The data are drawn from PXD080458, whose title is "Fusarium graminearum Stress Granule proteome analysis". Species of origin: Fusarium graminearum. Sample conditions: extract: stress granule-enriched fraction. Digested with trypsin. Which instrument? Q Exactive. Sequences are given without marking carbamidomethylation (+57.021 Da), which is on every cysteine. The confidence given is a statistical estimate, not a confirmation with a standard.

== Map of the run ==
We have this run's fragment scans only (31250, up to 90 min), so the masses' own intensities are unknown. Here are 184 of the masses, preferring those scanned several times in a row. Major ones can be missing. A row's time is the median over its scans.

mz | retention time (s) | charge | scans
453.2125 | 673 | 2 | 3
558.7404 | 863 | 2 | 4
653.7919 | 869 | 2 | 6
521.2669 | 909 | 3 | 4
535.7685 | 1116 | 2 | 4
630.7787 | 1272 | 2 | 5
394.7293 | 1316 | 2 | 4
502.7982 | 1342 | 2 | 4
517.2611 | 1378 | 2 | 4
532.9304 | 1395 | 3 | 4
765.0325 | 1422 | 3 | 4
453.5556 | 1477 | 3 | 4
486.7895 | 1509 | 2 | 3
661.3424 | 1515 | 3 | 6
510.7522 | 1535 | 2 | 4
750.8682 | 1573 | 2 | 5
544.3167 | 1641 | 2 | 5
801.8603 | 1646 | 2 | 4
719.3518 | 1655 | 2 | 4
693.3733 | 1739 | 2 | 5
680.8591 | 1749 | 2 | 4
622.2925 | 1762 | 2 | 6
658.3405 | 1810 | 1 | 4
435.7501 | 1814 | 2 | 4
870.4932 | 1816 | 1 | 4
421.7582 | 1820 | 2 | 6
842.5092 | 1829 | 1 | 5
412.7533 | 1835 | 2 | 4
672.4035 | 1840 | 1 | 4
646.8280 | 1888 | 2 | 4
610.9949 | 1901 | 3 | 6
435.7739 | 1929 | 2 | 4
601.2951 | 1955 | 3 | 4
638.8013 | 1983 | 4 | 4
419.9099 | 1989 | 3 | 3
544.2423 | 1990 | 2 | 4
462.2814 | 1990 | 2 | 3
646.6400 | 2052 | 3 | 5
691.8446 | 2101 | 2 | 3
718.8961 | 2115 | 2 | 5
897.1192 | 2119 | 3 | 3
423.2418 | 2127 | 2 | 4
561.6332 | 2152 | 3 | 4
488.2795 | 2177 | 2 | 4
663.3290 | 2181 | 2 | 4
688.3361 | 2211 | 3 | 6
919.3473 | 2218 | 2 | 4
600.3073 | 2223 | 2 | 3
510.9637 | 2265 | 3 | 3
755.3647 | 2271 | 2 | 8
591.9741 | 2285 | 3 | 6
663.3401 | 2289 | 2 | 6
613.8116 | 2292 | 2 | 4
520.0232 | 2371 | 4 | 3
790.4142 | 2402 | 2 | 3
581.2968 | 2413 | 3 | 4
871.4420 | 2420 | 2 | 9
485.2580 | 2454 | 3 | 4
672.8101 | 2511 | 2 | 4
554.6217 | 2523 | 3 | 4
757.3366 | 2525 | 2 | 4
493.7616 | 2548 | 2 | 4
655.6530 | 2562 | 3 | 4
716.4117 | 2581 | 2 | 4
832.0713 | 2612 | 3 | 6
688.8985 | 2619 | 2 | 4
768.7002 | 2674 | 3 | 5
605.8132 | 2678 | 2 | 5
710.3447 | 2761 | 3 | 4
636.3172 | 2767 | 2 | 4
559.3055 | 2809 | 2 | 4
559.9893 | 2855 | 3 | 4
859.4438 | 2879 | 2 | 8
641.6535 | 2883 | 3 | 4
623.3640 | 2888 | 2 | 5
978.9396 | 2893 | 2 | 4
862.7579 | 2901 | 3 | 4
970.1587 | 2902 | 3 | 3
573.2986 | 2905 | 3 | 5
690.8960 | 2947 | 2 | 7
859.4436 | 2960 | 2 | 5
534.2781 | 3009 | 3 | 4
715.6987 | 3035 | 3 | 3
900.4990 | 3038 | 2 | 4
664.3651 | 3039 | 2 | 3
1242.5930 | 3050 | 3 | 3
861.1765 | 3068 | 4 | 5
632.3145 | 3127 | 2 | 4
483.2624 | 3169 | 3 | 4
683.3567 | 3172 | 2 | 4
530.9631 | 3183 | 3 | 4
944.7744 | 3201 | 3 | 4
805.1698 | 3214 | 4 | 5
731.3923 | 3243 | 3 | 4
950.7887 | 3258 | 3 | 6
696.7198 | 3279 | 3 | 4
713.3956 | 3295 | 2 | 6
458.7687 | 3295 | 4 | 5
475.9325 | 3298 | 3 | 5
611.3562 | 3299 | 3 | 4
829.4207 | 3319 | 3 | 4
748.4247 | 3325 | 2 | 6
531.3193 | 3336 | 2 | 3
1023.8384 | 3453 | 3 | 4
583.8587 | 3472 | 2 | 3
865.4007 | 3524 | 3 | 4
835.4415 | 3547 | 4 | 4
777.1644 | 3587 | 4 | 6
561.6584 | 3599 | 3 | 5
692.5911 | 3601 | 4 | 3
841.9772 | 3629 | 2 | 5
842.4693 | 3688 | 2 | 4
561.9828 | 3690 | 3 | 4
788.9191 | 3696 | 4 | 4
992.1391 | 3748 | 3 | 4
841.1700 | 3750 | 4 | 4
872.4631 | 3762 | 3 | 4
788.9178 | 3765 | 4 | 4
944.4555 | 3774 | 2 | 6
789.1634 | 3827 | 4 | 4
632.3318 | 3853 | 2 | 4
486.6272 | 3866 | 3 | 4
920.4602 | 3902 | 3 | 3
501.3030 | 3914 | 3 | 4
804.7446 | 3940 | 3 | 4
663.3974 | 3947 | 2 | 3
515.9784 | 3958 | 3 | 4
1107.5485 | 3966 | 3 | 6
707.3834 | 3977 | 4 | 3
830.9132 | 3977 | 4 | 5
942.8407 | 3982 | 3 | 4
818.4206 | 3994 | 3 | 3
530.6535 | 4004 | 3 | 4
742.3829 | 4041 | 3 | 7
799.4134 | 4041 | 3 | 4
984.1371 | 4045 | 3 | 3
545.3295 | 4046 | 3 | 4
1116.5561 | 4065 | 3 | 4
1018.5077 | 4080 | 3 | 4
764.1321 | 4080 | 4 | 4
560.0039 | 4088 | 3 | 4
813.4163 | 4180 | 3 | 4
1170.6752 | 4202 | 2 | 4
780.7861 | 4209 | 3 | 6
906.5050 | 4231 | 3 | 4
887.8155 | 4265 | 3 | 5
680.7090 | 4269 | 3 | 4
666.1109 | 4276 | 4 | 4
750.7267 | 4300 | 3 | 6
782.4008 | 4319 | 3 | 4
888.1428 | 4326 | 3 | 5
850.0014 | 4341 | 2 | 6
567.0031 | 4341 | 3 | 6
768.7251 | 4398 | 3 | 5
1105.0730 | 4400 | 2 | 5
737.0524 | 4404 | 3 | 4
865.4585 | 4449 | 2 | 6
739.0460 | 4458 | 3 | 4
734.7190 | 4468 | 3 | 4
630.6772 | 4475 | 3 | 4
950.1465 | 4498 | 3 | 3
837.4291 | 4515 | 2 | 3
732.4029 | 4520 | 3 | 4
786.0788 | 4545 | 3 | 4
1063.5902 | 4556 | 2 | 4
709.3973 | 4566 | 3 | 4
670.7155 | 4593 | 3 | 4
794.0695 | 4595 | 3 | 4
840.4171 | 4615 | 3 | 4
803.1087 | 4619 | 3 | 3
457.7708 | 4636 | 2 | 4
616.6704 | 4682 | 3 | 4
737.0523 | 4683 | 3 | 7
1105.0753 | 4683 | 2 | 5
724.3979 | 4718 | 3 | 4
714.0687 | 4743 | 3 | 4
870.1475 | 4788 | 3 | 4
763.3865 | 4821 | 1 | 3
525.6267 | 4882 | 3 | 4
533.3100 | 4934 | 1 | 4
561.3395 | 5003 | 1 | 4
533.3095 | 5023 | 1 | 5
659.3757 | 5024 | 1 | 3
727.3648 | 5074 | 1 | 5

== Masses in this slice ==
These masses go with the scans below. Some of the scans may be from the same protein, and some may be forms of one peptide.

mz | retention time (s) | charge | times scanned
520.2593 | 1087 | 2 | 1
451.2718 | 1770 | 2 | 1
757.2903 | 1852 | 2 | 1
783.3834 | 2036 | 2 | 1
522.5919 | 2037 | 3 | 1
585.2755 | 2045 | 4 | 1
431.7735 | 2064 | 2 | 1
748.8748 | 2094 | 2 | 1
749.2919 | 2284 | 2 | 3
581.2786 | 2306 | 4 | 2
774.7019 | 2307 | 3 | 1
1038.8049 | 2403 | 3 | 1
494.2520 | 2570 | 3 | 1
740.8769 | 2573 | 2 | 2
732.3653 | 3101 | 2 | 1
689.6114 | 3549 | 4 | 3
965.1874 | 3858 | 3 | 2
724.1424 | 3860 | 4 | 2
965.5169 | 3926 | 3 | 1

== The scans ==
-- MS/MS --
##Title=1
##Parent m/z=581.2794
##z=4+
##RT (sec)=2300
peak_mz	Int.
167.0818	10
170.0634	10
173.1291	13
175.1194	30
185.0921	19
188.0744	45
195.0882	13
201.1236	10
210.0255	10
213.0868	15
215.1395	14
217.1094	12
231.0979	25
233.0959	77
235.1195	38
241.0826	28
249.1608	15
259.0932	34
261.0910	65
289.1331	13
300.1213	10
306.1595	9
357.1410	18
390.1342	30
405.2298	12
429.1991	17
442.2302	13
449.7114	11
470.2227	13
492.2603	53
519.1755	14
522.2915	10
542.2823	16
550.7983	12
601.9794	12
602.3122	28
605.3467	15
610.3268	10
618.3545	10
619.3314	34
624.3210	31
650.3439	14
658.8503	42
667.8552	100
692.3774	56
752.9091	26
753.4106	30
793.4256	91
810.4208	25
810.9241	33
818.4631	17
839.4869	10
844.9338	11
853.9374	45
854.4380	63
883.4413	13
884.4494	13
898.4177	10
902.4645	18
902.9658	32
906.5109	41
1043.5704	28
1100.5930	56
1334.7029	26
Interpreted peaks: 167.08 (PS-H2O internal); 173.13 (SL-CO internal); 175.12 (y1); 185.09 (PS internal); 195.09 (HG internal); 201.12 (SL internal); 215.14 (IT internal); 231.10 (EE-CO internal); 233.10 (a2); 235.12 (PH internal); 241.08 (EE-H2O internal); 259.09 (EE internal); 261.09 (b2); 289.13 (y2-NH3); 300.12 (PSD internal); 306.16 (y2); 357.14 (PSDG internal); 390.13 (b3); 405.23 (y3); 429.20 (PHGH internal); 470.22 (PSDGI internal); 492.26 (y4); 519.18 (b4); 522.29 (y9^2); 542.28 (y10-NH3^2); 550.80 (y10^2); 601.98 (y17^3); 605.35 (y5); 610.33 (y11-H2O^2); 619.33 (y11^2); 658.85 (y12-H2O^2); 667.86 (y12^2); 692.38 (y6); 752.91 (y14^2); 753.41 (y14^2+i); 793.43 (y7); 810.42 (y15^2); 810.92 (y15^2+i); 844.93 (y16-H2O^2); 853.94 (y16^2); 854.44 (y16^2+i); 902.46 (y17^2); 902.97 (y17^2+i); 906.51 (y8); 1043.57 (y9); 1100.59 (y10); 1334.70 (y12)
Plausible peptides:
1) MEEEPSDGIPHGHITSLSVMR | high, 99%
Source protein: N-acetyltransferase domain-containing protein (FUG_LOCUS34986, A0A2H3FF89, Gibberella zeae)

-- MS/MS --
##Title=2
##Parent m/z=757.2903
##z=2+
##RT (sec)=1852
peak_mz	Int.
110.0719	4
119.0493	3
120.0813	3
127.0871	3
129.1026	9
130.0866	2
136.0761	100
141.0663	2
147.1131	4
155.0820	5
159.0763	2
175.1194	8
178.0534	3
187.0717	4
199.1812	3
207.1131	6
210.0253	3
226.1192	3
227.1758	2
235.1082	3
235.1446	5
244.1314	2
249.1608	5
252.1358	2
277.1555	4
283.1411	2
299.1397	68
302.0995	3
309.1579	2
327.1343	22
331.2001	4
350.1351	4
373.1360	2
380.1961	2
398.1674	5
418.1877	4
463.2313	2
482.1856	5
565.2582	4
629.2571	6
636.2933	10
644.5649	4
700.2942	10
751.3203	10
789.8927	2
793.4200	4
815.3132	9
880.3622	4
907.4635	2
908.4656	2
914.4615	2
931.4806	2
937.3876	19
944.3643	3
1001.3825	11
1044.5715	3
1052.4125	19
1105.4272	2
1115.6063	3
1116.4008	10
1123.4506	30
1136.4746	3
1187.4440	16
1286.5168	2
Interpreted peaks: 120.08 (Imm-F); 136.08 (Imm-Y); 159.08 (AD-CO internal); 175.12 (y1); 187.07 (AD internal); 207.11 (YA-CO internal); 235.11 (YA internal); 299.14 (a2); 302.10 (DGE internal); 327.13 (b2); 350.14 (YAD internal); 373.14 (ADGE internal); 398.17 (b3); 418.19 (y3-CH4SO); 482.19 (y3); 565.26 (y4-CH4SO); 629.26 (y4); 636.29 (y5-CH4SO); 700.29 (y5); 751.32 (y6-CH4SO); 815.31 (y6); 880.36 (y7-CH4SO); 937.39 (y8-CH4SO); 944.36 (y7); 1001.38 (y8); 1052.41 (y9-CH4SO); 1116.40 (y9); 1123.45 (y10-CH4SO); 1187.44 (y10); 1286.52 (y11-CH4SO)
Plausible peptides:
1) YYADGEDAFCM[Oxidation]R | high, 99%
Source protein: N-acetyltransferase domain-containing protein (FUG_LOCUS34986, A0A2H3FF89, Gibberella zeae)

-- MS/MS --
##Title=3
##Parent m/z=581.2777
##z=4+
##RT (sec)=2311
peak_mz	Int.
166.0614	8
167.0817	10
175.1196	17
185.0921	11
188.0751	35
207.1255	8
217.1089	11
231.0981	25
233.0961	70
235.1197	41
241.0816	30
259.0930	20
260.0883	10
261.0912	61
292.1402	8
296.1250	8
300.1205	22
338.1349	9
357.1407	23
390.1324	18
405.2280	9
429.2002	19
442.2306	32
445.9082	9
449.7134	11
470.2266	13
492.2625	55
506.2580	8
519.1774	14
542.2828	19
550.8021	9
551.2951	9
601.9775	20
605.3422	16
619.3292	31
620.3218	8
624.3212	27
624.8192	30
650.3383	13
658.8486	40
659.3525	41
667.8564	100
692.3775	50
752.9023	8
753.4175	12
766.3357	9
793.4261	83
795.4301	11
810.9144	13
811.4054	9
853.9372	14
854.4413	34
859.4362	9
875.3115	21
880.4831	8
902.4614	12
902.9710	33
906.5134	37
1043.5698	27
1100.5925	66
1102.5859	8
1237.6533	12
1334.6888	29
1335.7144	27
Same precursor as scan 1 and at about the same time. The peaks in common include that scan's y10^2, y11^2, y12, y12^2, y14^2, y16^2, y17^2 and y17^3.
Interpreted peaks: 167.08 (PS-H2O internal); 175.12 (y1); 185.09 (PS internal); 207.13 (PH-CO internal); 231.10 (EE-CO internal); 233.10 (a2); 235.12 (PH internal); 241.08 (EE-H2O internal); 259.09 (EE internal); 260.09 (SDG internal); 261.09 (b2); 292.14 (PHG internal); 300.12 (PSD internal); 357.14 (PSDG internal); 390.13 (b3); 405.23 (y3); 429.20 (PHGH internal); 470.23 (PSDGI internal); 492.26 (y4); 519.18 (b4); 542.28 (y10-NH3^2); 550.80 (y10^2); 601.98 (y17^3); 605.34 (y5); 619.33 (y11^2); 658.85 (y12-H2O^2); 659.35 (y12-H2O^2+i); 667.86 (y12^2); 692.38 (y6); 752.90 (y14^2); 793.43 (y7); 853.94 (y16^2); 875.31 (b8); 902.46 (y17^2); 906.51 (y8); 1043.57 (y9); 1100.59 (y10); 1237.65 (y11); 1334.69 (y12)
Plausible peptides:
1) MEEEPSDGIPHGHITSLSVMR | high, 99%
Source protein: N-acetyltransferase domain-containing protein (FUG_LOCUS34986, A0A2H3FF89, Gibberella zeae)

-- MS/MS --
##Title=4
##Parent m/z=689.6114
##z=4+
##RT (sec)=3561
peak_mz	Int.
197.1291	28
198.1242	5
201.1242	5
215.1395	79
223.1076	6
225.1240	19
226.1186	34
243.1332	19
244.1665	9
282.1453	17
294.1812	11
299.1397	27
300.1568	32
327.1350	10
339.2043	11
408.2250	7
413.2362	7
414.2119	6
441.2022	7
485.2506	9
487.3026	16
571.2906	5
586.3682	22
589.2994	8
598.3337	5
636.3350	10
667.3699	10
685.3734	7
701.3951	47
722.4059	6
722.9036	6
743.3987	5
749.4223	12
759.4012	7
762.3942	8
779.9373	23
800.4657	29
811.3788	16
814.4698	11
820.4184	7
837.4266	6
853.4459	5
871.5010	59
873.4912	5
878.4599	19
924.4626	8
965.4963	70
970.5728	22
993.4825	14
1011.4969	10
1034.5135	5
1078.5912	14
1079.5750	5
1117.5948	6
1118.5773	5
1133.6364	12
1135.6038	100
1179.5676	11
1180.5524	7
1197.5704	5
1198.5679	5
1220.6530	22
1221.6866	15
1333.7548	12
Interpreted peaks: 244.17 (y2); 299.14 (a2); 327.14 (b2); 339.20 (PQL internal); 414.21 (LYH internal); 485.25 (LYHA internal); 487.30 (y4); 586.37 (y5); 589.30 (PQLSY internal); 701.40 (y6); 722.41 (y13-H2O^2); 722.90 (y13-NH3^2); 779.94 (y14^2); 800.47 (y7); 811.38 (b6); 871.50 (y8); 924.46 (b7); 970.57 (y9); 993.48 (b8-H2O); 1011.50 (b8); 1133.64 (y10); 1179.57 (b9-H2O); 1197.57 (b9); 1198.57 (b9+i); 1333.75 (y12)
Plausible peptides:
1) YYLYHALSWPQLSYVAVDVSRPK | high, 99%
Source protein: N-acetyltransferase domain-containing protein (FUG_LOCUS34986, A0A2H3FF89, Gibberella zeae)

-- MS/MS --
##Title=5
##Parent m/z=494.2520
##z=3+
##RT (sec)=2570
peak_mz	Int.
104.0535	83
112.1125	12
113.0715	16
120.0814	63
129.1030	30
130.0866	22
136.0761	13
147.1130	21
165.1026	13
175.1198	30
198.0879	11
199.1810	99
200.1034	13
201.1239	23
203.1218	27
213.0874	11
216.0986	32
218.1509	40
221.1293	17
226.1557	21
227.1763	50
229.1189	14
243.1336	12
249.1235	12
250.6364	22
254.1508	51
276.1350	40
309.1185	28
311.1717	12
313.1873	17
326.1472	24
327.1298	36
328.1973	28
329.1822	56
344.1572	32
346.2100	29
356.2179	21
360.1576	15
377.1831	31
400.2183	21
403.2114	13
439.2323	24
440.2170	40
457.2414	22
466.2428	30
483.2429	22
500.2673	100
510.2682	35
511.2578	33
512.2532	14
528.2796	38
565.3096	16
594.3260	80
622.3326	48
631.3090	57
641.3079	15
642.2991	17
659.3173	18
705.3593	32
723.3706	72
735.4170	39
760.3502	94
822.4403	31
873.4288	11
Interpreted peaks: 104.05 (Imm-M); 120.08 (Imm-F); 129.10 (y1-H2O); 130.09 (y1-NH3); 147.11 (y1); 198.09 (b2-H2O); 200.10 (QA internal); 201.12 (y2-NH3); 216.10 (b2); 218.15 (y2); 221.13 (TF-CO internal); 229.12 (VE internal); 249.12 (TF internal); 276.14 (FQ internal); 313.19 (QLA internal); 326.15 (b3-H2O); 327.13 (b3-NH3); 328.20 (y3-H2O); 329.18 (y3-NH3); 344.16 (b3); 346.21 (y3); 360.16 (MVE internal); 377.18 (TFQ internal); 400.22 (SQLA internal); 403.21 (y7-NH3^2); 439.23 (b4-H2O); 440.22 (b4-NH3); 457.24 (b4); 510.27 (b5-H2O); 511.26 (b5-NH3); 528.28 (b5); 594.33 (y5); 641.31 (b6-H2O); 642.30 (b6-NH3); 659.32 (b6); 705.36 (y6-H2O); 723.37 (y6); 822.44 (y7)
Plausible peptides:
1) QSQLAMVETFQAK | high, 99%
Source protein: N-acetyltransferase domain-containing protein (FUG_LOCUS34986, A0A2H3FF89, Gibberella zeae)
Looks chimeric with: LLEMPPMR (2+, m/z 493.76): 175.12 (y1); 227.18 (b2); 356.22 (b3); 500.27 (y4); 631.31 (y5); 760.35 (y6); 873.43 (y7)

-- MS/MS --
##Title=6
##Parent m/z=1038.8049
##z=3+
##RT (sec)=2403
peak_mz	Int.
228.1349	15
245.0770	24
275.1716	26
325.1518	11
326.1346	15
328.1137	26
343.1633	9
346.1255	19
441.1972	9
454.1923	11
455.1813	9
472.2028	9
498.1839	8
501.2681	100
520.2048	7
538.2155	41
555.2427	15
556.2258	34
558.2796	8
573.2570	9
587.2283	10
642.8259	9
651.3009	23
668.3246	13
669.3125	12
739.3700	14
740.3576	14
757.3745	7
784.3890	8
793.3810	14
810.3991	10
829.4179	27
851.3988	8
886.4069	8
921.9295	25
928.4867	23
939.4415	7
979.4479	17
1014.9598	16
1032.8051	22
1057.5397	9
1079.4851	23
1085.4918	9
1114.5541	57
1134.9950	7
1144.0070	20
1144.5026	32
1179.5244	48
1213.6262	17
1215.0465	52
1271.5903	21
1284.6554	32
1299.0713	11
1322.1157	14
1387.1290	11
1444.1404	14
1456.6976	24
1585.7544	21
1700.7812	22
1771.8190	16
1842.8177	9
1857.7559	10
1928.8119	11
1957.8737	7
Interpreted peaks: 228.13 (b2); 245.08 (DE internal); 275.17 (y3); 325.15 (b3-H2O); 326.13 (b3-NH3); 328.11 (DET-H2O internal); 343.16 (b3); 346.13 (DET internal); 454.19 (b4-H2O); 455.18 (b4-NH3); 472.20 (b4); 501.27 (y5); 555.24 (b5-H2O); 556.23 (b5-NH3); 573.26 (b5); 642.83 (y13^2); 668.32 (b6-H2O); 669.31 (b6-NH3); 739.37 (b7-H2O); 740.36 (b7-NH3); 757.37 (b7); 793.38 (y16^2); 810.40 (b8-H2O); 829.42 (y8); 886.41 (y18^2); 921.93 (y19^2); 928.49 (y9); 939.44 (b9-H2O); 979.45 (y20^2); 1014.96 (y21^2); 1032.81 (prec-H2O^3); 1057.54 (y10); 1079.49 (y22^2); 1114.55 (y11); 1135.00 (y23-H2O^2); 1144.01 (y23^2); 1144.50 (y23^2+i); 1179.52 (y24^2); 1213.63 (y12); 1215.05 (y25^2); 1271.59 (y26^2); 1284.66 (y13); 1299.07 (b26-NH3^2); 1322.12 (y27^2); 1444.14 (y29^2); 1456.70 (y15); 1585.75 (y16); 1700.78 (y17); 1771.82 (y18); 1957.87 (y20)
Plausible peptides:
1) QVDETLAAEEADAADEGDAVGEVGRDPEAGK | high, 99%
Source protein: N-acetyltransferase domain-containing protein (FUG_LOCUS34986, A0A2H3FF89, Gibberella zeae)

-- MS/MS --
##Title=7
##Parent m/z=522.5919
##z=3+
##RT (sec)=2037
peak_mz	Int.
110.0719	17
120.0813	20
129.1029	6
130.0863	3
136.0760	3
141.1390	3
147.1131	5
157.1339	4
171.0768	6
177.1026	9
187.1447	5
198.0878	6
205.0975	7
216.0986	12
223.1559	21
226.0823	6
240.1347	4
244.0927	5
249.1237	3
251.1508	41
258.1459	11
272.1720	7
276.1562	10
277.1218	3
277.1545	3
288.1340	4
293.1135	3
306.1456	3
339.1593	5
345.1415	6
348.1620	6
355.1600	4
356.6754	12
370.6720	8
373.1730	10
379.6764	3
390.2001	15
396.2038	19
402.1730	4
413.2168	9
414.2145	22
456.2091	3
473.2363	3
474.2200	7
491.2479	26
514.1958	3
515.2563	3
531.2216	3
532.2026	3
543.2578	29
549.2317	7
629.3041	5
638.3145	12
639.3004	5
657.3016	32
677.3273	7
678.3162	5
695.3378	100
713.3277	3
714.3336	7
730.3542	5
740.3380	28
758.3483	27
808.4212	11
Interpreted peaks: 110.07 (Imm-H); 120.08 (Imm-F); 129.10 (y1-H2O); 130.09 (y1-NH3); 136.08 (Imm-Y); 147.11 (y1); 177.10 (GF-CO internal); 198.09 (NT-H2O internal); 205.10 (GF internal); 216.10 (NT internal); 223.16 (a2); 226.08 (EN-H2O internal); 244.09 (EN internal); 249.12 (FT internal); 251.15 (b2); 258.15 (y2-H2O); 276.16 (y2); 277.15 (LY internal); 288.13 (GFT-H2O internal); 293.11 (YE internal); 306.15 (GFT internal); 345.14 (ENT internal); 370.67 (b6-H2O^2); 373.17 (y3-NH3); 379.68 (b6^2); 390.20 (y3); 396.20 (b3-H2O); 414.21 (b3); 473.24 (y4-H2O); 474.22 (y4-NH3); 491.25 (y4); 543.26 (b4); 629.30 (a5); 638.31 (y5); 657.30 (b5); 677.33 (y6-H2O); 678.32 (y6-NH3); 695.34 (y6); 730.35 (a6); 740.34 (b6-H2O); 758.35 (b6); 808.42 (y7)
Plausible peptides:
1) HLYENTLGFTNEK | high, 99%
Source protein: N-acetyltransferase domain-containing protein (FUG_LOCUS34986, A0A2H3FF89, Gibberella zeae)

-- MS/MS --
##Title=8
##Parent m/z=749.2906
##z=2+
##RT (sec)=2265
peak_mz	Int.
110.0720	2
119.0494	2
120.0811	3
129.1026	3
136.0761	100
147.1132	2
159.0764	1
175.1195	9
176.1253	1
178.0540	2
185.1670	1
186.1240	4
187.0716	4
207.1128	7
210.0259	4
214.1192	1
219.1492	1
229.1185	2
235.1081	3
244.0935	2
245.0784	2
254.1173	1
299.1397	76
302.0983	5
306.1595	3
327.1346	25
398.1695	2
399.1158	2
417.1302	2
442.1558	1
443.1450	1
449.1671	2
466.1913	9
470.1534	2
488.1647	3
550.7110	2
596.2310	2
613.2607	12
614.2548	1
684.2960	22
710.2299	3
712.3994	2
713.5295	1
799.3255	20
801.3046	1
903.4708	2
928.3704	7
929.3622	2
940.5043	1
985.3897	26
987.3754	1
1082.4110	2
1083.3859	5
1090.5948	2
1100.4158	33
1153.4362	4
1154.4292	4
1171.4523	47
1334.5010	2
Compared with scan 2, this peptide measures about 16.00 Da lighter. The peaks in common include scan 2's b2, b3 and y1. Shifted by that mass: that scan's y3 to 466.19, y4 to 613.26, y5 to 684.30, y6 to 799.33, y7 to 928.37.
Interpreted peaks: 120.08 (Imm-F); 136.08 (Imm-Y); 159.08 (AD-CO internal); 175.12 (y1); 176.13 (y1+i); 187.07 (AD internal); 207.11 (YA-CO internal); 235.11 (YA internal); 244.09 (ADG internal); 245.08 (ED internal); 299.14 (a2); 302.10 (DGE internal); 306.16 (y2); 327.13 (b2); 398.17 (b3); 449.17 (y3-NH3); 466.19 (y3); 550.71 (y9^2); 596.23 (y4-NH3); 613.26 (y4); 684.30 (y5); 799.33 (y6); 928.37 (y7); 985.39 (y8); 1082.41 (y9-H2O); 1083.39 (y9-NH3); 1100.42 (y9); 1153.44 (y10-H2O); 1154.43 (y10-NH3); 1171.45 (y10)
Plausible peptides:
1) YYADGEDAFCMR | high, 99%
Source protein: N-acetyltransferase domain-containing protein (FUG_LOCUS34986, A0A2H3FF89, Gibberella zeae)

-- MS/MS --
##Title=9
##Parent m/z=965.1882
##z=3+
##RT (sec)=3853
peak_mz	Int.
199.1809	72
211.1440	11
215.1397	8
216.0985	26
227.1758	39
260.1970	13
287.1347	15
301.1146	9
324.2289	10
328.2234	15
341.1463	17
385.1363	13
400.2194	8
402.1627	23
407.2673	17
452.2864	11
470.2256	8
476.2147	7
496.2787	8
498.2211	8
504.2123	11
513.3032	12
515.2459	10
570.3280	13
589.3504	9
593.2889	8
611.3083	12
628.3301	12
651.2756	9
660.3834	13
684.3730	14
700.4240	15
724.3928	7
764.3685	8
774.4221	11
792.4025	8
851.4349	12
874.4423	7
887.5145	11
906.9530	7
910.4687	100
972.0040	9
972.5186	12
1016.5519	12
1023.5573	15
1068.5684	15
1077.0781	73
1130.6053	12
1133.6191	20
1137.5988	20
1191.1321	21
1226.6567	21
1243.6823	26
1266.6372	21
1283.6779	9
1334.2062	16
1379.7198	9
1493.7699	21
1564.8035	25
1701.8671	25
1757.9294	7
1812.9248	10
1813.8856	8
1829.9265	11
Interpreted peaks: 199.18 (a2); 211.14 (LP internal); 215.14 (LT internal); 216.10 (TN internal); 227.18 (b2); 260.20 (y2); 287.13 (TNA internal); 301.11 (NAD internal); 324.23 (LPL internal); 328.22 (b3); 341.15 (PEN internal); 400.22 (LTNA internal); 402.16 (TNAD internal); 407.27 (y3); 452.29 (PLIQ internal); 496.28 (b5-NH3); 504.21 (PENY internal); 513.30 (b5); 570.33 (y4); 589.35 (PLIQH internal); 611.31 (b6-NH3); 628.33 (b6); 651.28 (PENYF internal); 660.38 (PLIQHA internal); 684.37 (y5); 724.39 (b7-NH3); 764.37 (PENYFL internal); 851.43 (y14^2); 906.95 (y15-NH3^2); 910.47 (y7); 972.00 (y16^2); 1023.56 (y8); 1068.57 (y18-NH3^2); 1077.08 (y18^2); 1133.62 (y19^2); 1137.60 (y9); 1191.13 (y20^2); 1226.66 (y21^2); 1266.64 (y10); 1283.68 (y22^2); 1334.21 (y23^2); 1379.72 (y11); 1493.77 (y12); 1564.80 (y13); 1701.87 (y14); 1829.93 (y15)
Plausible peptides:
1) LLTNADLPLIQHANLENLPENYFLK | high, 99%
Source protein: N-acetyltransferase domain-containing protein (FUG_LOCUS34986, A0A2H3FF89, Gibberella zeae)

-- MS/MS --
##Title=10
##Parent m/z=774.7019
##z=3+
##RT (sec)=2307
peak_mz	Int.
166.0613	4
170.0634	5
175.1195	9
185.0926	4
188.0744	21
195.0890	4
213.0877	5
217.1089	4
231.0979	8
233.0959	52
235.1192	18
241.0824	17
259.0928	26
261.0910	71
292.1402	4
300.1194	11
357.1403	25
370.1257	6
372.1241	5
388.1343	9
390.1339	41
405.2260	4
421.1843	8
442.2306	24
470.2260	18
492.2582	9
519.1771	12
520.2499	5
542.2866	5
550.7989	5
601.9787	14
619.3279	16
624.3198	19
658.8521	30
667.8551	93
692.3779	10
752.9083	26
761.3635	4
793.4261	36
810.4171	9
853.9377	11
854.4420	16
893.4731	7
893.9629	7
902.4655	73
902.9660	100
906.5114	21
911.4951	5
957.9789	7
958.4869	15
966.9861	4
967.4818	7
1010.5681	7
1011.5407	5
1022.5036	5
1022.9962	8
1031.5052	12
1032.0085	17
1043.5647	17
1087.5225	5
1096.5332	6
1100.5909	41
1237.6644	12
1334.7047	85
The same neutral mass as scan 3, in a different charge state and at about the same time. Shared peaks include that scan's y10, y10^2, y11^2, y12, y12^2, y14^2, y16^2 and y17^2.
Interpreted peaks: 175.12 (y1); 185.09 (PS internal); 195.09 (HG internal); 231.10 (EE-CO internal); 233.10 (a2); 235.12 (PH internal); 241.08 (EE-H2O internal); 259.09 (EE internal); 261.09 (b2); 292.14 (PHG internal); 300.12 (PSD internal); 357.14 (PSDG internal); 370.13 (EEE-H2O internal); 372.12 (b3-H2O); 388.13 (EEE internal); 390.13 (b3); 405.23 (y3); 470.23 (PSDGI internal); 492.26 (y4); 519.18 (b4); 542.29 (y10-NH3^2); 550.80 (y10^2); 619.33 (y11^2); 658.85 (y12-H2O^2); 667.86 (y12^2); 692.38 (y6); 752.91 (y14^2); 793.43 (y7); 810.42 (y15^2); 853.94 (y16^2); 854.44 (y16^2+i); 902.47 (y17^2); 902.97 (y17^2+i); 906.51 (y8); 957.98 (y18-H2O^2); 958.49 (y18-H2O^2+i); 966.99 (y18^2); 967.48 (y18^2+i); 1022.50 (y19-H2O^2); 1023.00 (y19-NH3^2); 1031.51 (y19^2); 1032.01 (y19^2+i); 1043.56 (y9); 1087.52 (y20-NH3^2); 1100.59 (y10); 1334.70 (y12)
Plausible peptides:
1) MEEEPSDGIPHGHITSLSVMR | high, 99%
Source protein: N-acetyltransferase domain-containing protein (FUG_LOCUS34986, A0A2H3FF89, Gibberella zeae)

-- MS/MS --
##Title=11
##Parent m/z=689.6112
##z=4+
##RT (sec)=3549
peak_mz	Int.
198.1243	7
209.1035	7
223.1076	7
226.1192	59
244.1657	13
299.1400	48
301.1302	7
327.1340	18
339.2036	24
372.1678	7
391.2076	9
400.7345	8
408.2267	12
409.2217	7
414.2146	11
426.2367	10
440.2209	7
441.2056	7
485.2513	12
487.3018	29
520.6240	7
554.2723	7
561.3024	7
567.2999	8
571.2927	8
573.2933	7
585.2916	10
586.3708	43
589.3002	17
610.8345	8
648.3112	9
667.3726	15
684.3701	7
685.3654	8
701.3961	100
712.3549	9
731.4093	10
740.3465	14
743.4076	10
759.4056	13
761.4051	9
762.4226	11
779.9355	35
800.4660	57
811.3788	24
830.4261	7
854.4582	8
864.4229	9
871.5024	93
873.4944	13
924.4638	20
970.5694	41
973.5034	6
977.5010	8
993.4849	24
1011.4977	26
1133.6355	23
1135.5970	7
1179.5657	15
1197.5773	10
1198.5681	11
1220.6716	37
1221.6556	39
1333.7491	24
Same precursor as scan 4 and at about the same time. The peaks in common include that scan's y5, y6, y7, y8, y9, y10, y12 and y14^2.
Interpreted peaks: 198.12 (PQ-CO internal); 209.10 (HA internal); 226.12 (PQ internal); 244.17 (y2); 299.14 (a2); 301.13 (YH internal); 327.13 (b2); 339.20 (PQL internal); 372.17 (YHA internal); 400.73 (y7^2); 409.22 (HALS internal); 414.21 (LYH internal); 426.24 (PQLS internal); 440.22 (b3); 485.25 (LYHA internal); 487.30 (y4); 586.37 (y5); 589.30 (PQLSY internal); 610.83 (y11^2); 667.37 (y12^2); 684.37 (y6-NH3); 685.37 (prec-NH3^4); 701.40 (y6); 731.41 (y13^2); 740.35 (b5); 779.94 (y14^2); 800.47 (y7); 811.38 (b6); 871.50 (y8); 924.46 (b7); 970.57 (y9); 993.48 (b8-H2O); 1011.50 (b8); 1133.64 (y10); 1179.57 (b9-H2O); 1197.58 (b9); 1220.67 (y11); 1333.75 (y12)
Plausible peptides:
1) YYLYHALSWPQLSYVAVDVSRPK | high, 99%
Source protein: N-acetyltransferase domain-containing protein (FUG_LOCUS34986, A0A2H3FF89, Gibberella zeae)

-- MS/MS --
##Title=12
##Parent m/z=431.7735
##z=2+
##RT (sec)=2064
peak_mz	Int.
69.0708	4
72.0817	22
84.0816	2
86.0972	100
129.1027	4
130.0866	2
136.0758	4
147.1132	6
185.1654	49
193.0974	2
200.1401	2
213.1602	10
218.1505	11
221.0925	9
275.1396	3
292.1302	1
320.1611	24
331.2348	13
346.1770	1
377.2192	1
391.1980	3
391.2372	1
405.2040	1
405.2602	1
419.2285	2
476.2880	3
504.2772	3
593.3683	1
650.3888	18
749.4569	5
Interpreted peaks: 72.08 (Imm-V); 84.08 (Imm-K-NH3); 86.10 (Imm-L/I); 129.10 (y1-H2O); 130.09 (y1-NH3); 136.08 (Imm-Y); 147.11 (y1); 185.17 (a2); 193.10 (GY-CO internal); 200.14 (y2-H2O); 213.16 (b2); 218.15 (y2); 221.09 (GY internal); 320.16 (VGY internal); 331.23 (y3); 419.23 (VGYV internal); 593.37 (y5); 650.39 (y6); 749.46 (y7)
Plausible peptides:
1) IVGYVLAK | high, 99%
Source protein: N-acetyltransferase domain-containing protein (FUG_LOCUS34986, A0A2H3FF89, Gibberella zeae)

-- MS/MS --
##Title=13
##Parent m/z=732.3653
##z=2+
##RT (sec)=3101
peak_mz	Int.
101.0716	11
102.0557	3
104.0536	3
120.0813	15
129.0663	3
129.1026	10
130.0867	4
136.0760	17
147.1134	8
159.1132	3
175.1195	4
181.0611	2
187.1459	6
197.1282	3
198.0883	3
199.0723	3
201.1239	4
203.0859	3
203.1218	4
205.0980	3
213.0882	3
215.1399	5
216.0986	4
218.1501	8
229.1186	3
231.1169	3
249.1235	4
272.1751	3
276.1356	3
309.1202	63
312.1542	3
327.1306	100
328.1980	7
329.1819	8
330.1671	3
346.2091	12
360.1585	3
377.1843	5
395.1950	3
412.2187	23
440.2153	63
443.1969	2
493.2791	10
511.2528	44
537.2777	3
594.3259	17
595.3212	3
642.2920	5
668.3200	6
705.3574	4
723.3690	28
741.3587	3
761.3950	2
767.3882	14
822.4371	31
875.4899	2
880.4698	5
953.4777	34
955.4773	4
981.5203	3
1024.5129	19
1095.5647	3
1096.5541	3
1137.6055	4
Relative to scan 5, this peptide measures about 17.02 Da lighter. Recurring here: scan 5's y1, y2, y3, y5, y6 and y7. Shifted by that mass: scan 5's b3 to 327.13, b4 to 440.22, b5 to 511.25, b6 to 642.29.
Interpreted peaks: 101.07 (Imm-Q); 102.06 (Imm-E); 104.05 (Imm-M); 120.08 (Imm-F); 129.10 (y1-H2O); 130.09 (y1-NH3); 147.11 (y1); 181.06 (b2-H2O); 198.09 (SQ-H2O internal); 199.07 (b2); 201.12 (y2-NH3); 203.09 (AM internal); 203.12 (MV-CO internal); 216.10 (SQ internal); 218.15 (y2); 229.12 (VE internal); 231.12 (MV internal); 249.12 (TF internal); 276.14 (FQ internal); 309.12 (b3-H2O); 312.15 (VET-H2O internal); 327.13 (b3); 328.20 (y3-H2O); 329.18 (y3-NH3); 330.17 (VET internal); 346.21 (y3); 360.16 (MVE internal); 377.18 (TFQ internal); 412.22 (a4); 440.22 (b4); 493.28 (y4); 511.25 (b5); 594.33 (y5); 642.29 (b6); 705.36 (y6-H2O); 723.37 (y6); 741.36 (b7); 822.44 (y7); 953.48 (y8); 1024.51 (y9); 1137.61 (y10)
Plausible peptides:
1) [Gln->pyro-Glu]-QSQLAMVETFQAK | high, 99%
Source protein: N-acetyltransferase domain-containing protein (FUG_LOCUS34986, A0A2H3FF89, Gibberella zeae)
Looks chimeric with: FGYNTIVMGASFR (2+, m/z 731.86): 175.12 (y1); 205.10 (b2); 537.28 (y5); 668.32 (y6); 767.39 (y7); 880.47 (y8); 981.52 (y9); 1095.56 (y10)

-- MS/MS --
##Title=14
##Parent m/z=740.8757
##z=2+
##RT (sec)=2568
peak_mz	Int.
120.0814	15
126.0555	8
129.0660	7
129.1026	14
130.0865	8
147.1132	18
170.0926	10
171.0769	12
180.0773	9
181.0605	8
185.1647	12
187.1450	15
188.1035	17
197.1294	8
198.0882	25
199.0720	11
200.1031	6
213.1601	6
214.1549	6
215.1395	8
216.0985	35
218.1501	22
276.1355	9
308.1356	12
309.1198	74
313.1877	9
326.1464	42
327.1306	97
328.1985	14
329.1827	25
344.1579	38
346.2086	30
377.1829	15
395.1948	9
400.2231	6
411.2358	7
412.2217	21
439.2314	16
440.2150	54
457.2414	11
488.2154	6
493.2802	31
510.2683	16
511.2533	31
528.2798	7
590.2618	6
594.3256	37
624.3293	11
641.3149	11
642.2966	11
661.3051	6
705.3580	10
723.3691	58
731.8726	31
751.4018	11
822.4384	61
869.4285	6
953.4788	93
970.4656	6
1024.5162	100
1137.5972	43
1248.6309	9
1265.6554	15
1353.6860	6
Same neutral mass as scan 5, at another charge and at about the same time. Shared peaks include that scan's b4, b5, y1, y2, y3, y5, y6 and y7.
Interpreted peaks: 120.08 (Imm-F); 129.10 (y1-H2O); 130.09 (y1-NH3); 147.11 (y1); 188.10 (a2); 198.09 (b2-H2O); 199.07 (b2-NH3); 200.10 (QA internal); 216.10 (b2); 218.15 (y2); 276.14 (FQ internal); 313.19 (QLA internal); 326.15 (b3-H2O); 327.13 (b3-NH3); 328.20 (y3-H2O); 329.18 (y3-NH3); 344.16 (b3); 346.21 (y3); 377.18 (TFQ internal); 400.22 (SQLA internal); 439.23 (b4-H2O); 440.22 (b4-NH3); 457.24 (b4); 493.28 (y4); 510.27 (b5-H2O); 511.25 (b5-NH3); 528.28 (b5); 594.33 (y5); 624.33 (y11-H2O^2); 641.31 (b6-H2O); 642.30 (b6-NH3); 705.36 (y6-H2O); 723.37 (y6); 731.87 (prec-H2O^2); 822.44 (y7); 869.43 (b8-H2O); 953.48 (y8); 970.47 (b9-H2O); 1024.52 (y9); 1137.60 (y10); 1248.63 (y11-NH3); 1265.66 (y11)
Plausible peptides:
1) QSQLAMVETFQAK | high, 99%
Source protein: N-acetyltransferase domain-containing protein (FUG_LOCUS34986, A0A2H3FF89, Gibberella zeae)

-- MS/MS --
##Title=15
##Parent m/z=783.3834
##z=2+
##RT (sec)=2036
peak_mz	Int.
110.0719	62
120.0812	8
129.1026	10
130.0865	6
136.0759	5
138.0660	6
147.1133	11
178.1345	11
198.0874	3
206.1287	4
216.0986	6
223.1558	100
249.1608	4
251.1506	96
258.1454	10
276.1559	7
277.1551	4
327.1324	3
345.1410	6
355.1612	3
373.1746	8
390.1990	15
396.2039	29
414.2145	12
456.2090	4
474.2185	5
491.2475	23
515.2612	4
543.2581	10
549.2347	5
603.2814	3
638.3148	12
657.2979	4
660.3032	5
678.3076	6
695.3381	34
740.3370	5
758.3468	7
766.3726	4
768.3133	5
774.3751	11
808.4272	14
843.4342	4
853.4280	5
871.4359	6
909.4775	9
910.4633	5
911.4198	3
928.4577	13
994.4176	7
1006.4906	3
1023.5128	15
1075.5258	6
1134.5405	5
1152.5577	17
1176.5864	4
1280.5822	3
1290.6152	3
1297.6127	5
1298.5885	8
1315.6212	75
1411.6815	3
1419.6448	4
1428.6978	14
Same neutral mass as scan 7, in a different charge state and at about the same time. Shared peaks include scan 7's b6, y1, y2, y3, y4, y5, y6 and y7.
Interpreted peaks: 110.07 (Imm-H); 120.08 (Imm-F); 129.10 (y1-H2O); 130.09 (y1-NH3); 136.08 (Imm-Y); 147.11 (y1); 198.09 (NT-H2O internal); 216.10 (NT internal); 223.16 (a2); 249.16 (LY-CO internal); 251.15 (b2); 258.15 (y2-H2O); 276.16 (y2); 277.16 (LY internal); 327.13 (ENT-H2O internal); 345.14 (ENT internal); 373.17 (y3-NH3); 390.20 (y3); 396.20 (b3-H2O); 414.21 (b3); 474.22 (y4-NH3); 491.25 (y4); 515.26 (a4); 543.26 (b4); 638.31 (y5); 657.30 (b5); 678.31 (y6-NH3); 695.34 (y6); 740.34 (b6-H2O); 758.35 (b6); 774.38 (prec-H2O^2); 808.43 (y7); 843.43 (a7); 853.43 (b7-H2O); 871.44 (b7); 909.48 (y8); 911.42 (b8-NH3); 928.46 (b8); 1006.49 (y9-NH3); 1023.51 (y9); 1075.53 (b9); 1134.54 (y10-H2O); 1152.56 (y10); 1290.62 (b11); 1297.61 (y11-H2O); 1298.59 (y11-NH3); 1315.62 (y11); 1411.68 (y12-NH3); 1419.64 (b12); 1428.70 (y12)
Plausible peptides:
1) HLYENTLGFTNEK | high, 99%
Source protein: N-acetyltransferase domain-containing protein (FUG_LOCUS34986, A0A2H3FF89, Gibberella zeae)

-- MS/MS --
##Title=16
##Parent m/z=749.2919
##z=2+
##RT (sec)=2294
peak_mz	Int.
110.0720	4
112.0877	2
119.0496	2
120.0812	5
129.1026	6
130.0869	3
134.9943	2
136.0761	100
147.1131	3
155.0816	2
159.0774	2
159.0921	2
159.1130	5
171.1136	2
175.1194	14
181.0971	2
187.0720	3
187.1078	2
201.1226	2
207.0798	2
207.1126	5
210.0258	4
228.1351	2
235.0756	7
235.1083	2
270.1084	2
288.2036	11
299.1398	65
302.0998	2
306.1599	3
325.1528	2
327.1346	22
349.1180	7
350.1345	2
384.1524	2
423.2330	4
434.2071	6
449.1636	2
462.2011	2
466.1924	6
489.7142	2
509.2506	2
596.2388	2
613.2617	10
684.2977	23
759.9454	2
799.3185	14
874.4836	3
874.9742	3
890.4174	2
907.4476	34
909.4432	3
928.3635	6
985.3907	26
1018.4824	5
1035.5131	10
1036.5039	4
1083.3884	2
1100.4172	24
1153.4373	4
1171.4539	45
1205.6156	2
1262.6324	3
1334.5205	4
Same precursor as scan 8 and at about the same time. Shared peaks include that scan's y3, y4, y5, y6, y7, y8, y9 and y10.
Interpreted peaks: 112.09 (Imm-R-NH3); 120.08 (Imm-F); 136.08 (Imm-Y); 159.08 (AD-CO internal); 175.12 (y1); 187.07 (AD internal); 207.11 (YA-CO internal); 235.11 (YA internal); 299.14 (a2); 302.10 (DGE internal); 306.16 (y2); 327.13 (b2); 350.13 (YAD internal); 449.16 (y3-NH3); 466.19 (y3); 596.24 (y4-NH3); 613.26 (y4); 684.30 (y5); 799.32 (y6); 928.36 (y7); 985.39 (y8); 1083.39 (y9-NH3); 1100.42 (y9); 1153.44 (y10-H2O); 1171.45 (y10); 1334.52 (y11)
Plausible peptides:
1) YYADGEDAFCMR | high, 99%
Source protein: N-acetyltransferase domain-containing protein (FUG_LOCUS34986, A0A2H3FF89, Gibberella zeae)

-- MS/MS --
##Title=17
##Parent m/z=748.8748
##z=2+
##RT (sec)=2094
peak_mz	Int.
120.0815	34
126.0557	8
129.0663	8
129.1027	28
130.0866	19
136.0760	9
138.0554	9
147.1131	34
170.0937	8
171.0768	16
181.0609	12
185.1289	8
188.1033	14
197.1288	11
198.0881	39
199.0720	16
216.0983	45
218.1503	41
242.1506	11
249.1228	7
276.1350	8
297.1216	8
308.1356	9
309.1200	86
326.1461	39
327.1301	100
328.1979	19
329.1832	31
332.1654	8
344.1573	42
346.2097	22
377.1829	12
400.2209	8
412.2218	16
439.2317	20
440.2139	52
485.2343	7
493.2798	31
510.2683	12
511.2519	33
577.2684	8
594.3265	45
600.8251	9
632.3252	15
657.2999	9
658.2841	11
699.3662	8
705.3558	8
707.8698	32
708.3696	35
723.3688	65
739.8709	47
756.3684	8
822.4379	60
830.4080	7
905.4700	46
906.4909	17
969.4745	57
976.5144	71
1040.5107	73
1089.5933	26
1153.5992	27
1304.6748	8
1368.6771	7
Relative to scan 14, this peptide measures about 16.00 Da heavier. Shared peaks include that scan's b3, y1, y2, y3, y4, y5, y6 and y7. Shifted by that mass: scan 14's y8 to 969.47, y9 to 1040.51, y10 to 1153.60.
Interpreted peaks: 120.08 (Imm-F); 129.10 (y1-H2O); 130.09 (y1-NH3); 147.11 (y1); 185.13 (LA internal); 188.10 (a2); 198.09 (b2-H2O); 199.07 (b2-NH3); 216.10 (b2); 218.15 (y2); 242.15 (QL internal); 249.12 (TF internal); 276.14 (FQ internal); 326.15 (b3-H2O); 327.13 (b3-NH3); 328.20 (y3-H2O); 329.18 (y3-NH3); 332.17 (LAM[Oxidation] internal); 344.16 (b3); 346.21 (y3); 377.18 (TFQ internal); 400.22 (SQLA internal); 439.23 (b4-H2O); 440.21 (b4-NH3); 493.28 (y4); 510.27 (b5-H2O); 511.25 (b5-NH3); 594.33 (y5); 632.33 (y11-H2O^2); 657.30 (b6-H2O); 658.28 (b6-NH3); 705.36 (y6-H2O); 723.37 (y6); 739.87 (prec-H2O^2); 756.37 (b7-H2O); 822.44 (y7); 905.47 (y8-CH4SO); 969.47 (y8); 976.51 (y9-CH4SO); 1040.51 (y9); 1089.59 (y10-CH4SO); 1153.60 (y10); 1368.68 (y12)
Plausible peptides:
1) QSQLAM[Oxidation]VETFQAK | high, 99%
Source protein: N-acetyltransferase domain-containing protein (FUG_LOCUS34986, A0A2H3FF89, Gibberella zeae)

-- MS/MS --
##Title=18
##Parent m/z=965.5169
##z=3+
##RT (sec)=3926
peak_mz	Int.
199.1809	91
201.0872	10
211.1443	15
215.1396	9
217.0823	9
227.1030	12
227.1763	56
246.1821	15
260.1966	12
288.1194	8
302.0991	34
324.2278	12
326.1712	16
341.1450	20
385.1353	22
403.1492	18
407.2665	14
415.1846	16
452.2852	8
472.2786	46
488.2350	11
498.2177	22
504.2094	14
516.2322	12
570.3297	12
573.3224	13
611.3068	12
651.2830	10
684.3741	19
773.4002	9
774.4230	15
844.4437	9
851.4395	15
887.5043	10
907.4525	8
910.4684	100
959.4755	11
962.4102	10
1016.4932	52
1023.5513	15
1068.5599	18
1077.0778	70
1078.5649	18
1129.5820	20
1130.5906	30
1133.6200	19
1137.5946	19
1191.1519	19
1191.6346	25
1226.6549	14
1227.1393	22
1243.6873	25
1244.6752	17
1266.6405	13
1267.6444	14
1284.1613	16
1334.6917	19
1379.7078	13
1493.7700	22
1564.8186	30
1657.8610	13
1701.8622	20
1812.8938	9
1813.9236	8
Against scan 9, this peptide measures about 0.99 Da heavier. Shared peaks include scan 9's y10, y12, y13, y14, y14^2, y18^2, y19^2 and y21^2. Moved by the same mass, divided by the ion's charge: that scan's y22^2 to 1284.16, y23^2 to 1334.69.
Interpreted peaks: 199.18 (a2); 211.14 (LP internal); 215.14 (LT internal); 217.08 (TN[Deamidated] internal); 227.10 (PE internal); 227.18 (b2); 260.20 (y2); 288.12 (TN[Deamidated]A internal); 302.10 (N[Deamidated]AD internal); 324.23 (LPL internal); 326.17 (DLP internal); 341.15 (PEN internal); 403.15 (TN[Deamidated]AD internal); 407.27 (y3); 415.18 (N[Deamidated]ADL internal); 452.29 (PLIQ internal); 504.21 (PENY internal); 570.33 (y4); 611.31 (b6-H2O); 651.28 (PENYF internal); 684.37 (y5); 851.44 (y14^2); 910.47 (y7); 1023.55 (y8); 1068.56 (y18-NH3^2); 1077.08 (y18^2); 1133.62 (y19^2); 1137.59 (y9); 1226.65 (y21^2); 1266.64 (y10); 1267.64 (y10+i); 1284.16 (y22^2); 1334.69 (y23^2); 1493.77 (y12); 1564.82 (y13); 1701.86 (y14); 1812.89 (y15-NH3)
Plausible peptides:
1) LLTN[Deamidated]ADLPLIQHANLENLPENYFLK | fairly high, 95%
Source protein: N-acetyltransferase domain-containing protein (FUG_LOCUS34986, A0A2H3FF89, Gibberella zeae)

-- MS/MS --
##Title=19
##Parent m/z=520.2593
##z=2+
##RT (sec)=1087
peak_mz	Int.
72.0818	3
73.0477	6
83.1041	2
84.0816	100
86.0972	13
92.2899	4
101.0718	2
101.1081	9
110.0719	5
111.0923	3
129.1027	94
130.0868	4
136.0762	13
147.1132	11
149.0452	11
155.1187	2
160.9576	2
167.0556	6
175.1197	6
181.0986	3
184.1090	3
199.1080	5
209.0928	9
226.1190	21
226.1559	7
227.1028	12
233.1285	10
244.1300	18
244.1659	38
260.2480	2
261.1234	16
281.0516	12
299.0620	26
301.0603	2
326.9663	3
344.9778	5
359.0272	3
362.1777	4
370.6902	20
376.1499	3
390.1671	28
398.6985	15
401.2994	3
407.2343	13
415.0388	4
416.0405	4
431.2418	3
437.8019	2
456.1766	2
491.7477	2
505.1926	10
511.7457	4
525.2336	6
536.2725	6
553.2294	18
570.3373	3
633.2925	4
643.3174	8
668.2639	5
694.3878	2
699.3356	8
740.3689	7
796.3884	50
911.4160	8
Interpreted peaks: 84.08 (Imm-K-NH3); 101.11 (a1); 129.10 (y1-H2O); 130.09 (y1-NH3); 136.08 (Imm-Y); 147.11 (y1); 226.12 (b2-H2O); 226.16 (y2-H2O); 227.10 (b2-NH3); 244.13 (b2); 244.17 (y2); 376.15 (DPY internal); 390.17 (b6-NH3^2); 398.70 (y6^2); 407.23 (y3); 456.18 (YEY internal); 505.19 (DPYE internal); 511.75 (prec-NH3^2); 536.27 (y4); 553.23 (PYEY internal); 633.29 (b5); 699.34 (y5); 796.39 (y6); 911.42 (y7)
Plausible peptides:
1) KDPYEYPK | high, 99%
Source protein: N-acetyltransferase domain-containing protein (FUG_LOCUS34986, A0A2H3FF89, Gibberella zeae)

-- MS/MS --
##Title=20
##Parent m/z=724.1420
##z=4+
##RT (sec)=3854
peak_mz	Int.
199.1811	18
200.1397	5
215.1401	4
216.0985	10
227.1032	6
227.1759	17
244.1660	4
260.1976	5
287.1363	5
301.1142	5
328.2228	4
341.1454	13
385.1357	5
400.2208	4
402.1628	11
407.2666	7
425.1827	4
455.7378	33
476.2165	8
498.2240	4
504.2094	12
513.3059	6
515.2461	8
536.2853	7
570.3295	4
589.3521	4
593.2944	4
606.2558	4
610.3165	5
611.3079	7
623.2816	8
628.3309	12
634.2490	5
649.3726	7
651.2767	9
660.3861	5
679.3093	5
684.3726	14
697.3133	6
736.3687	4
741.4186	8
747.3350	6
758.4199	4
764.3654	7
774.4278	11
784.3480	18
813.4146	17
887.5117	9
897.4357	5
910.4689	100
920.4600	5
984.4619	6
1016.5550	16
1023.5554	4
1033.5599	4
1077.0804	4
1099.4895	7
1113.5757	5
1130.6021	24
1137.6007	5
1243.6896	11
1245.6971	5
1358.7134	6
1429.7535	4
The same neutral mass as scan 9, at another charge and at about the same time. Recurring here: scan 9's y2, y3, y4, y5, y7, y8, y9 and y18^2.
Interpreted peaks: 199.18 (a2); 215.14 (LT internal); 216.10 (TN internal); 227.10 (PE internal); 227.18 (b2); 260.20 (y2); 287.14 (TNA internal); 301.11 (NAD internal); 328.22 (b3); 341.15 (PEN internal); 400.22 (LTNA internal); 402.16 (TNAD internal); 407.27 (y3); 425.18 (NYF internal); 455.74 (y7^2); 504.21 (PENY internal); 513.31 (b5); 570.33 (y4); 610.32 (b6-H2O); 611.31 (b6-NH3); 628.33 (b6); 651.28 (PENYF internal); 660.39 (PLIQHA internal); 684.37 (y5); 741.42 (b7); 764.37 (PENYFL internal); 813.41 (y6); 910.47 (y7); 1023.56 (y8); 1077.08 (y18^2); 1137.60 (y9)
Plausible peptides:
1) LLTNADLPLIQHANLENLPENYFLK | high, 99%
Source protein: N-acetyltransferase domain-containing protein (FUG_LOCUS34986, A0A2H3FF89, Gibberella zeae)

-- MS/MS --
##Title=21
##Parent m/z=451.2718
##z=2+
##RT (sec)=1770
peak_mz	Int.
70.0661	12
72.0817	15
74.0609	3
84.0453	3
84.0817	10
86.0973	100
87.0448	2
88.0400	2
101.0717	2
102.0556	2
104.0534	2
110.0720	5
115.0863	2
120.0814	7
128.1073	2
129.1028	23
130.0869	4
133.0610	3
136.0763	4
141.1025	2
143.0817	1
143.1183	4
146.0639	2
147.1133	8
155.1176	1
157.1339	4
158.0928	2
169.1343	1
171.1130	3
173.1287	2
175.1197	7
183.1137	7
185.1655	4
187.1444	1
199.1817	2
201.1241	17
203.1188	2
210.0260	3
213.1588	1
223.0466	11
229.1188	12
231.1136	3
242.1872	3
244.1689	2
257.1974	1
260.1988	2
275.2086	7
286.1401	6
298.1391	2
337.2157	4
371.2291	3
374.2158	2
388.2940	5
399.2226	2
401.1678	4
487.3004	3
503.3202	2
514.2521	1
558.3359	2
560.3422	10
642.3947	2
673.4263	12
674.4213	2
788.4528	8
Interpreted peaks: 84.08 (Imm-K-NH3); 86.10 (Imm-L/I); 88.04 (Imm-D); 129.10 (y1-H2O); 130.09 (y1-NH3); 143.12 (LG-CO internal); 147.11 (y1); 171.11 (LG internal); 201.12 (a2); 229.12 (b2); 242.19 (IK internal); 257.20 (y2-H2O); 275.21 (y2); 286.14 (DLG internal); 337.22 (y6^2); 371.23 (a4); 388.29 (y3); 399.22 (b4); 401.17 (DLGD internal); 503.32 (y4); 514.25 (b5); 560.34 (y5); 673.43 (y6); 788.45 (y7)
Plausible peptides:
1) LDLGDIKK | high, 99%
Source protein: N-acetyltransferase domain-containing protein (FUG_LOCUS34986, A0A2H3FF89, Gibberella zeae)

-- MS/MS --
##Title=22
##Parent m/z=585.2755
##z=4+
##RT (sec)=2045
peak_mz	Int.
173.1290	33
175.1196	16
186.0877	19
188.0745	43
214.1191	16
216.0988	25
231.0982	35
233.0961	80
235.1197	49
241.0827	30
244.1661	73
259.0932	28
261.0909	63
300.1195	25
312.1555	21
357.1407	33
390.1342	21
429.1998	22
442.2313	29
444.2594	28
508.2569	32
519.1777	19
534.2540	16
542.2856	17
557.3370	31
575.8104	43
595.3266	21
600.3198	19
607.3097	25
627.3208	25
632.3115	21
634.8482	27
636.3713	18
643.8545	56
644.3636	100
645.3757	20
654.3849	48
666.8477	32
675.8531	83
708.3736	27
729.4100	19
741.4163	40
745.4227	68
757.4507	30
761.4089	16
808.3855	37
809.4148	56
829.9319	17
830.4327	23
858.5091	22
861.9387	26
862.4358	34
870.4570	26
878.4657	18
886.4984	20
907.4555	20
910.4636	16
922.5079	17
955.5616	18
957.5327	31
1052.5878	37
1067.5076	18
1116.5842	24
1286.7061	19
Relative to scan 1, this peptide measures about 15.98 Da heavier. Recurring here: that scan's b2, b3, b4 and y1. Shifted by that mass: scan 1's y4 to 508.26, y6 to 708.37, y7 to 809.41, y8 to 922.51, y10 to 1116.58.
Interpreted peaks: 175.12 (y1); 233.10 (a2); 261.09 (b2); 300.12 (PSD internal); 357.14 (PSDG internal); 390.13 (b3); 429.20 (PHGH internal); 444.26 (y4-CH4SO); 508.26 (y4); 519.18 (b4); 542.29 (PHGHI internal); 595.33 (y11-CH4SO^2); 607.31 (y17^3); 627.32 (y11^2); 643.85 (y12-CH4SO^2); 666.85 (y12-H2O^2); 675.85 (y12^2); 708.37 (y6); 745.42 (y7-CH4SO); 809.41 (y7); 829.93 (y16-CH4SO^2); 830.43 (y16-CH4SO^2+i); 858.51 (y8-CH4SO); 861.94 (y16^2); 862.44 (y16^2+i); 878.47 (y17-CH4SO^2); 910.46 (y17^2); 922.51 (y8); 1052.59 (y10-CH4SO); 1116.58 (y10); 1286.71 (y12-CH4SO)
Plausible peptides:
1) MEEEPSDGIPHGHITSLSVM[Oxidation]R | high, 99%
Source protein: N-acetyltransferase domain-containing protein (FUG_LOCUS34986, A0A2H3FF89, Gibberella zeae)

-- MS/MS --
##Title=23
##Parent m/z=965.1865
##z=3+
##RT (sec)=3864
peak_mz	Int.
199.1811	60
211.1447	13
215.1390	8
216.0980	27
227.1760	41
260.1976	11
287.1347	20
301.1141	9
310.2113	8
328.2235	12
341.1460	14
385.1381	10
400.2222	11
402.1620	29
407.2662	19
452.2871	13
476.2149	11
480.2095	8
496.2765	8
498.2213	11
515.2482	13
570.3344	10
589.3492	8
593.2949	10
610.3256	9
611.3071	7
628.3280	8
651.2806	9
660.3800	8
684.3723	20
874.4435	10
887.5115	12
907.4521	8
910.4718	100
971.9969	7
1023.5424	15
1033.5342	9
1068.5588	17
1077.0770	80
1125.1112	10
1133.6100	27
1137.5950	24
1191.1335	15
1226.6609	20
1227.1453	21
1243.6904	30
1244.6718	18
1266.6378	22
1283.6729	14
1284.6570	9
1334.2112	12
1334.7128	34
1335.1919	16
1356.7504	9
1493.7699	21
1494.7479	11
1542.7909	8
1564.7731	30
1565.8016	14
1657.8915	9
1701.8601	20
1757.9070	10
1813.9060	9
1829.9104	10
Same neutral mass as scan 20, at another charge and at about the same time. Recurring here: that scan's y2, y3, y4, y5, y7, y8, y9 and y18^2.
Interpreted peaks: 199.18 (a2); 211.14 (LP internal); 215.14 (LT internal); 216.10 (TN internal); 227.18 (b2); 260.20 (y2); 287.13 (TNA internal); 301.11 (NAD internal); 310.21 (b3-H2O); 328.22 (b3); 341.15 (PEN internal); 400.22 (LTNA internal); 402.16 (TNAD internal); 407.27 (y3); 452.29 (PLIQ internal); 496.28 (b5-NH3); 570.33 (y4); 589.35 (PLIQH internal); 610.33 (b6-H2O); 611.31 (b6-NH3); 628.33 (b6); 651.28 (PENYF internal); 660.38 (PLIQHA internal); 684.37 (y5); 910.47 (y7); 972.00 (y16^2); 1023.54 (y8); 1068.56 (y18-NH3^2); 1077.08 (y18^2); 1125.11 (y19-NH3^2); 1133.61 (y19^2); 1137.60 (y9); 1191.13 (y20^2); 1226.66 (y21^2); 1266.64 (y10); 1283.67 (y22^2); 1334.21 (y23^2); 1334.71 (y23^2+i); 1493.77 (y12); 1701.86 (y14); 1829.91 (y15)
Plausible peptides:
1) LLTNADLPLIQHANLENLPENYFLK | high, 99%
Source protein: N-acetyltransferase domain-containing protein (FUG_LOCUS34986, A0A2H3FF89, Gibberella zeae)

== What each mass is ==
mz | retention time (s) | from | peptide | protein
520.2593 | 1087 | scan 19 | KDPYEYPK | N-acetyltransferase domain-containing protein (A0A2H3FF89)
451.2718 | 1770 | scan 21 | LDLGDIKK | N-acetyltransferase domain-containing protein (A0A2H3FF89)
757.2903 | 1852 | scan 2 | YYADGEDAFCM[Oxidation]R | N-acetyltransferase domain-containing protein (A0A2H3FF89)
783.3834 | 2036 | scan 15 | HLYENTLGFTNEK | N-acetyltransferase domain-containing protein (A0A2H3FF89)
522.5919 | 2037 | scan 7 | HLYENTLGFTNEK | N-acetyltransferase domain-containing protein (A0A2H3FF89)
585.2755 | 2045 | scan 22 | MEEEPSDGIPHGHITSLSVM[Oxidation]R | N-acetyltransferase domain-containing protein (A0A2H3FF89)
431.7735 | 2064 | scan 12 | IVGYVLAK | N-acetyltransferase domain-containing protein (A0A2H3FF89)
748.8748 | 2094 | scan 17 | QSQLAM[Oxidation]VETFQAK | N-acetyltransferase domain-containing protein (A0A2H3FF89)
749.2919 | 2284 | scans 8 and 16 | YYADGEDAFCMR | N-acetyltransferase domain-containing protein (A0A2H3FF89)
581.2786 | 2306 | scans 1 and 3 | MEEEPSDGIPHGHITSLSVMR | N-acetyltransferase domain-containing protein (A0A2H3FF89)
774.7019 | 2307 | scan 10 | MEEEPSDGIPHGHITSLSVMR | N-acetyltransferase domain-containing protein (A0A2H3FF89)
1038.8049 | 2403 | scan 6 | QVDETLAAEEADAADEGDAVGEVGRDPEAGK | N-acetyltransferase domain-containing protein (A0A2H3FF89)
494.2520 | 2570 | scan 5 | QSQLAMVETFQAK | N-acetyltransferase domain-containing protein (A0A2H3FF89)
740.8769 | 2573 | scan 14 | QSQLAMVETFQAK | N-acetyltransferase domain-containing protein (A0A2H3FF89)
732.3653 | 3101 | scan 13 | [Gln->pyro-Glu]-QSQLAMVETFQAK | N-acetyltransferase domain-containing protein (A0A2H3FF89)
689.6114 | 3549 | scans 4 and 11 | YYLYHALSWPQLSYVAVDVSRPK | N-acetyltransferase domain-containing protein (A0A2H3FF89)
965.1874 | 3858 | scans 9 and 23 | LLTNADLPLIQHANLENLPENYFLK | N-acetyltransferase domain-containing protein (A0A2H3FF89)
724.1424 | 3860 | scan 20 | LLTNADLPLIQHANLENLPENYFLK | N-acetyltransferase domain-containing protein (A0A2H3FF89)
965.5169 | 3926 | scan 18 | LLTN[Deamidated]ADLPLIQHANLENLPENYFLK | N-acetyltransferase domain-containing protein (A0A2H3FF89)

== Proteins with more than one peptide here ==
- Scans 1, 2, 3, 4, 5, 6, 7, 8, 9, 10, 11, 12, 13, 14, 15, 16, 17, 18, 19, 20, 21, 22 and 23: 10 peptides of N-acetyltransferase domain-containing protein (FUG_LOCUS34986, A0A2H3FF89, Gibberella zeae). These scans cover residues 5-89, 103-115, 130-142 and 147-197 of its 228 residues.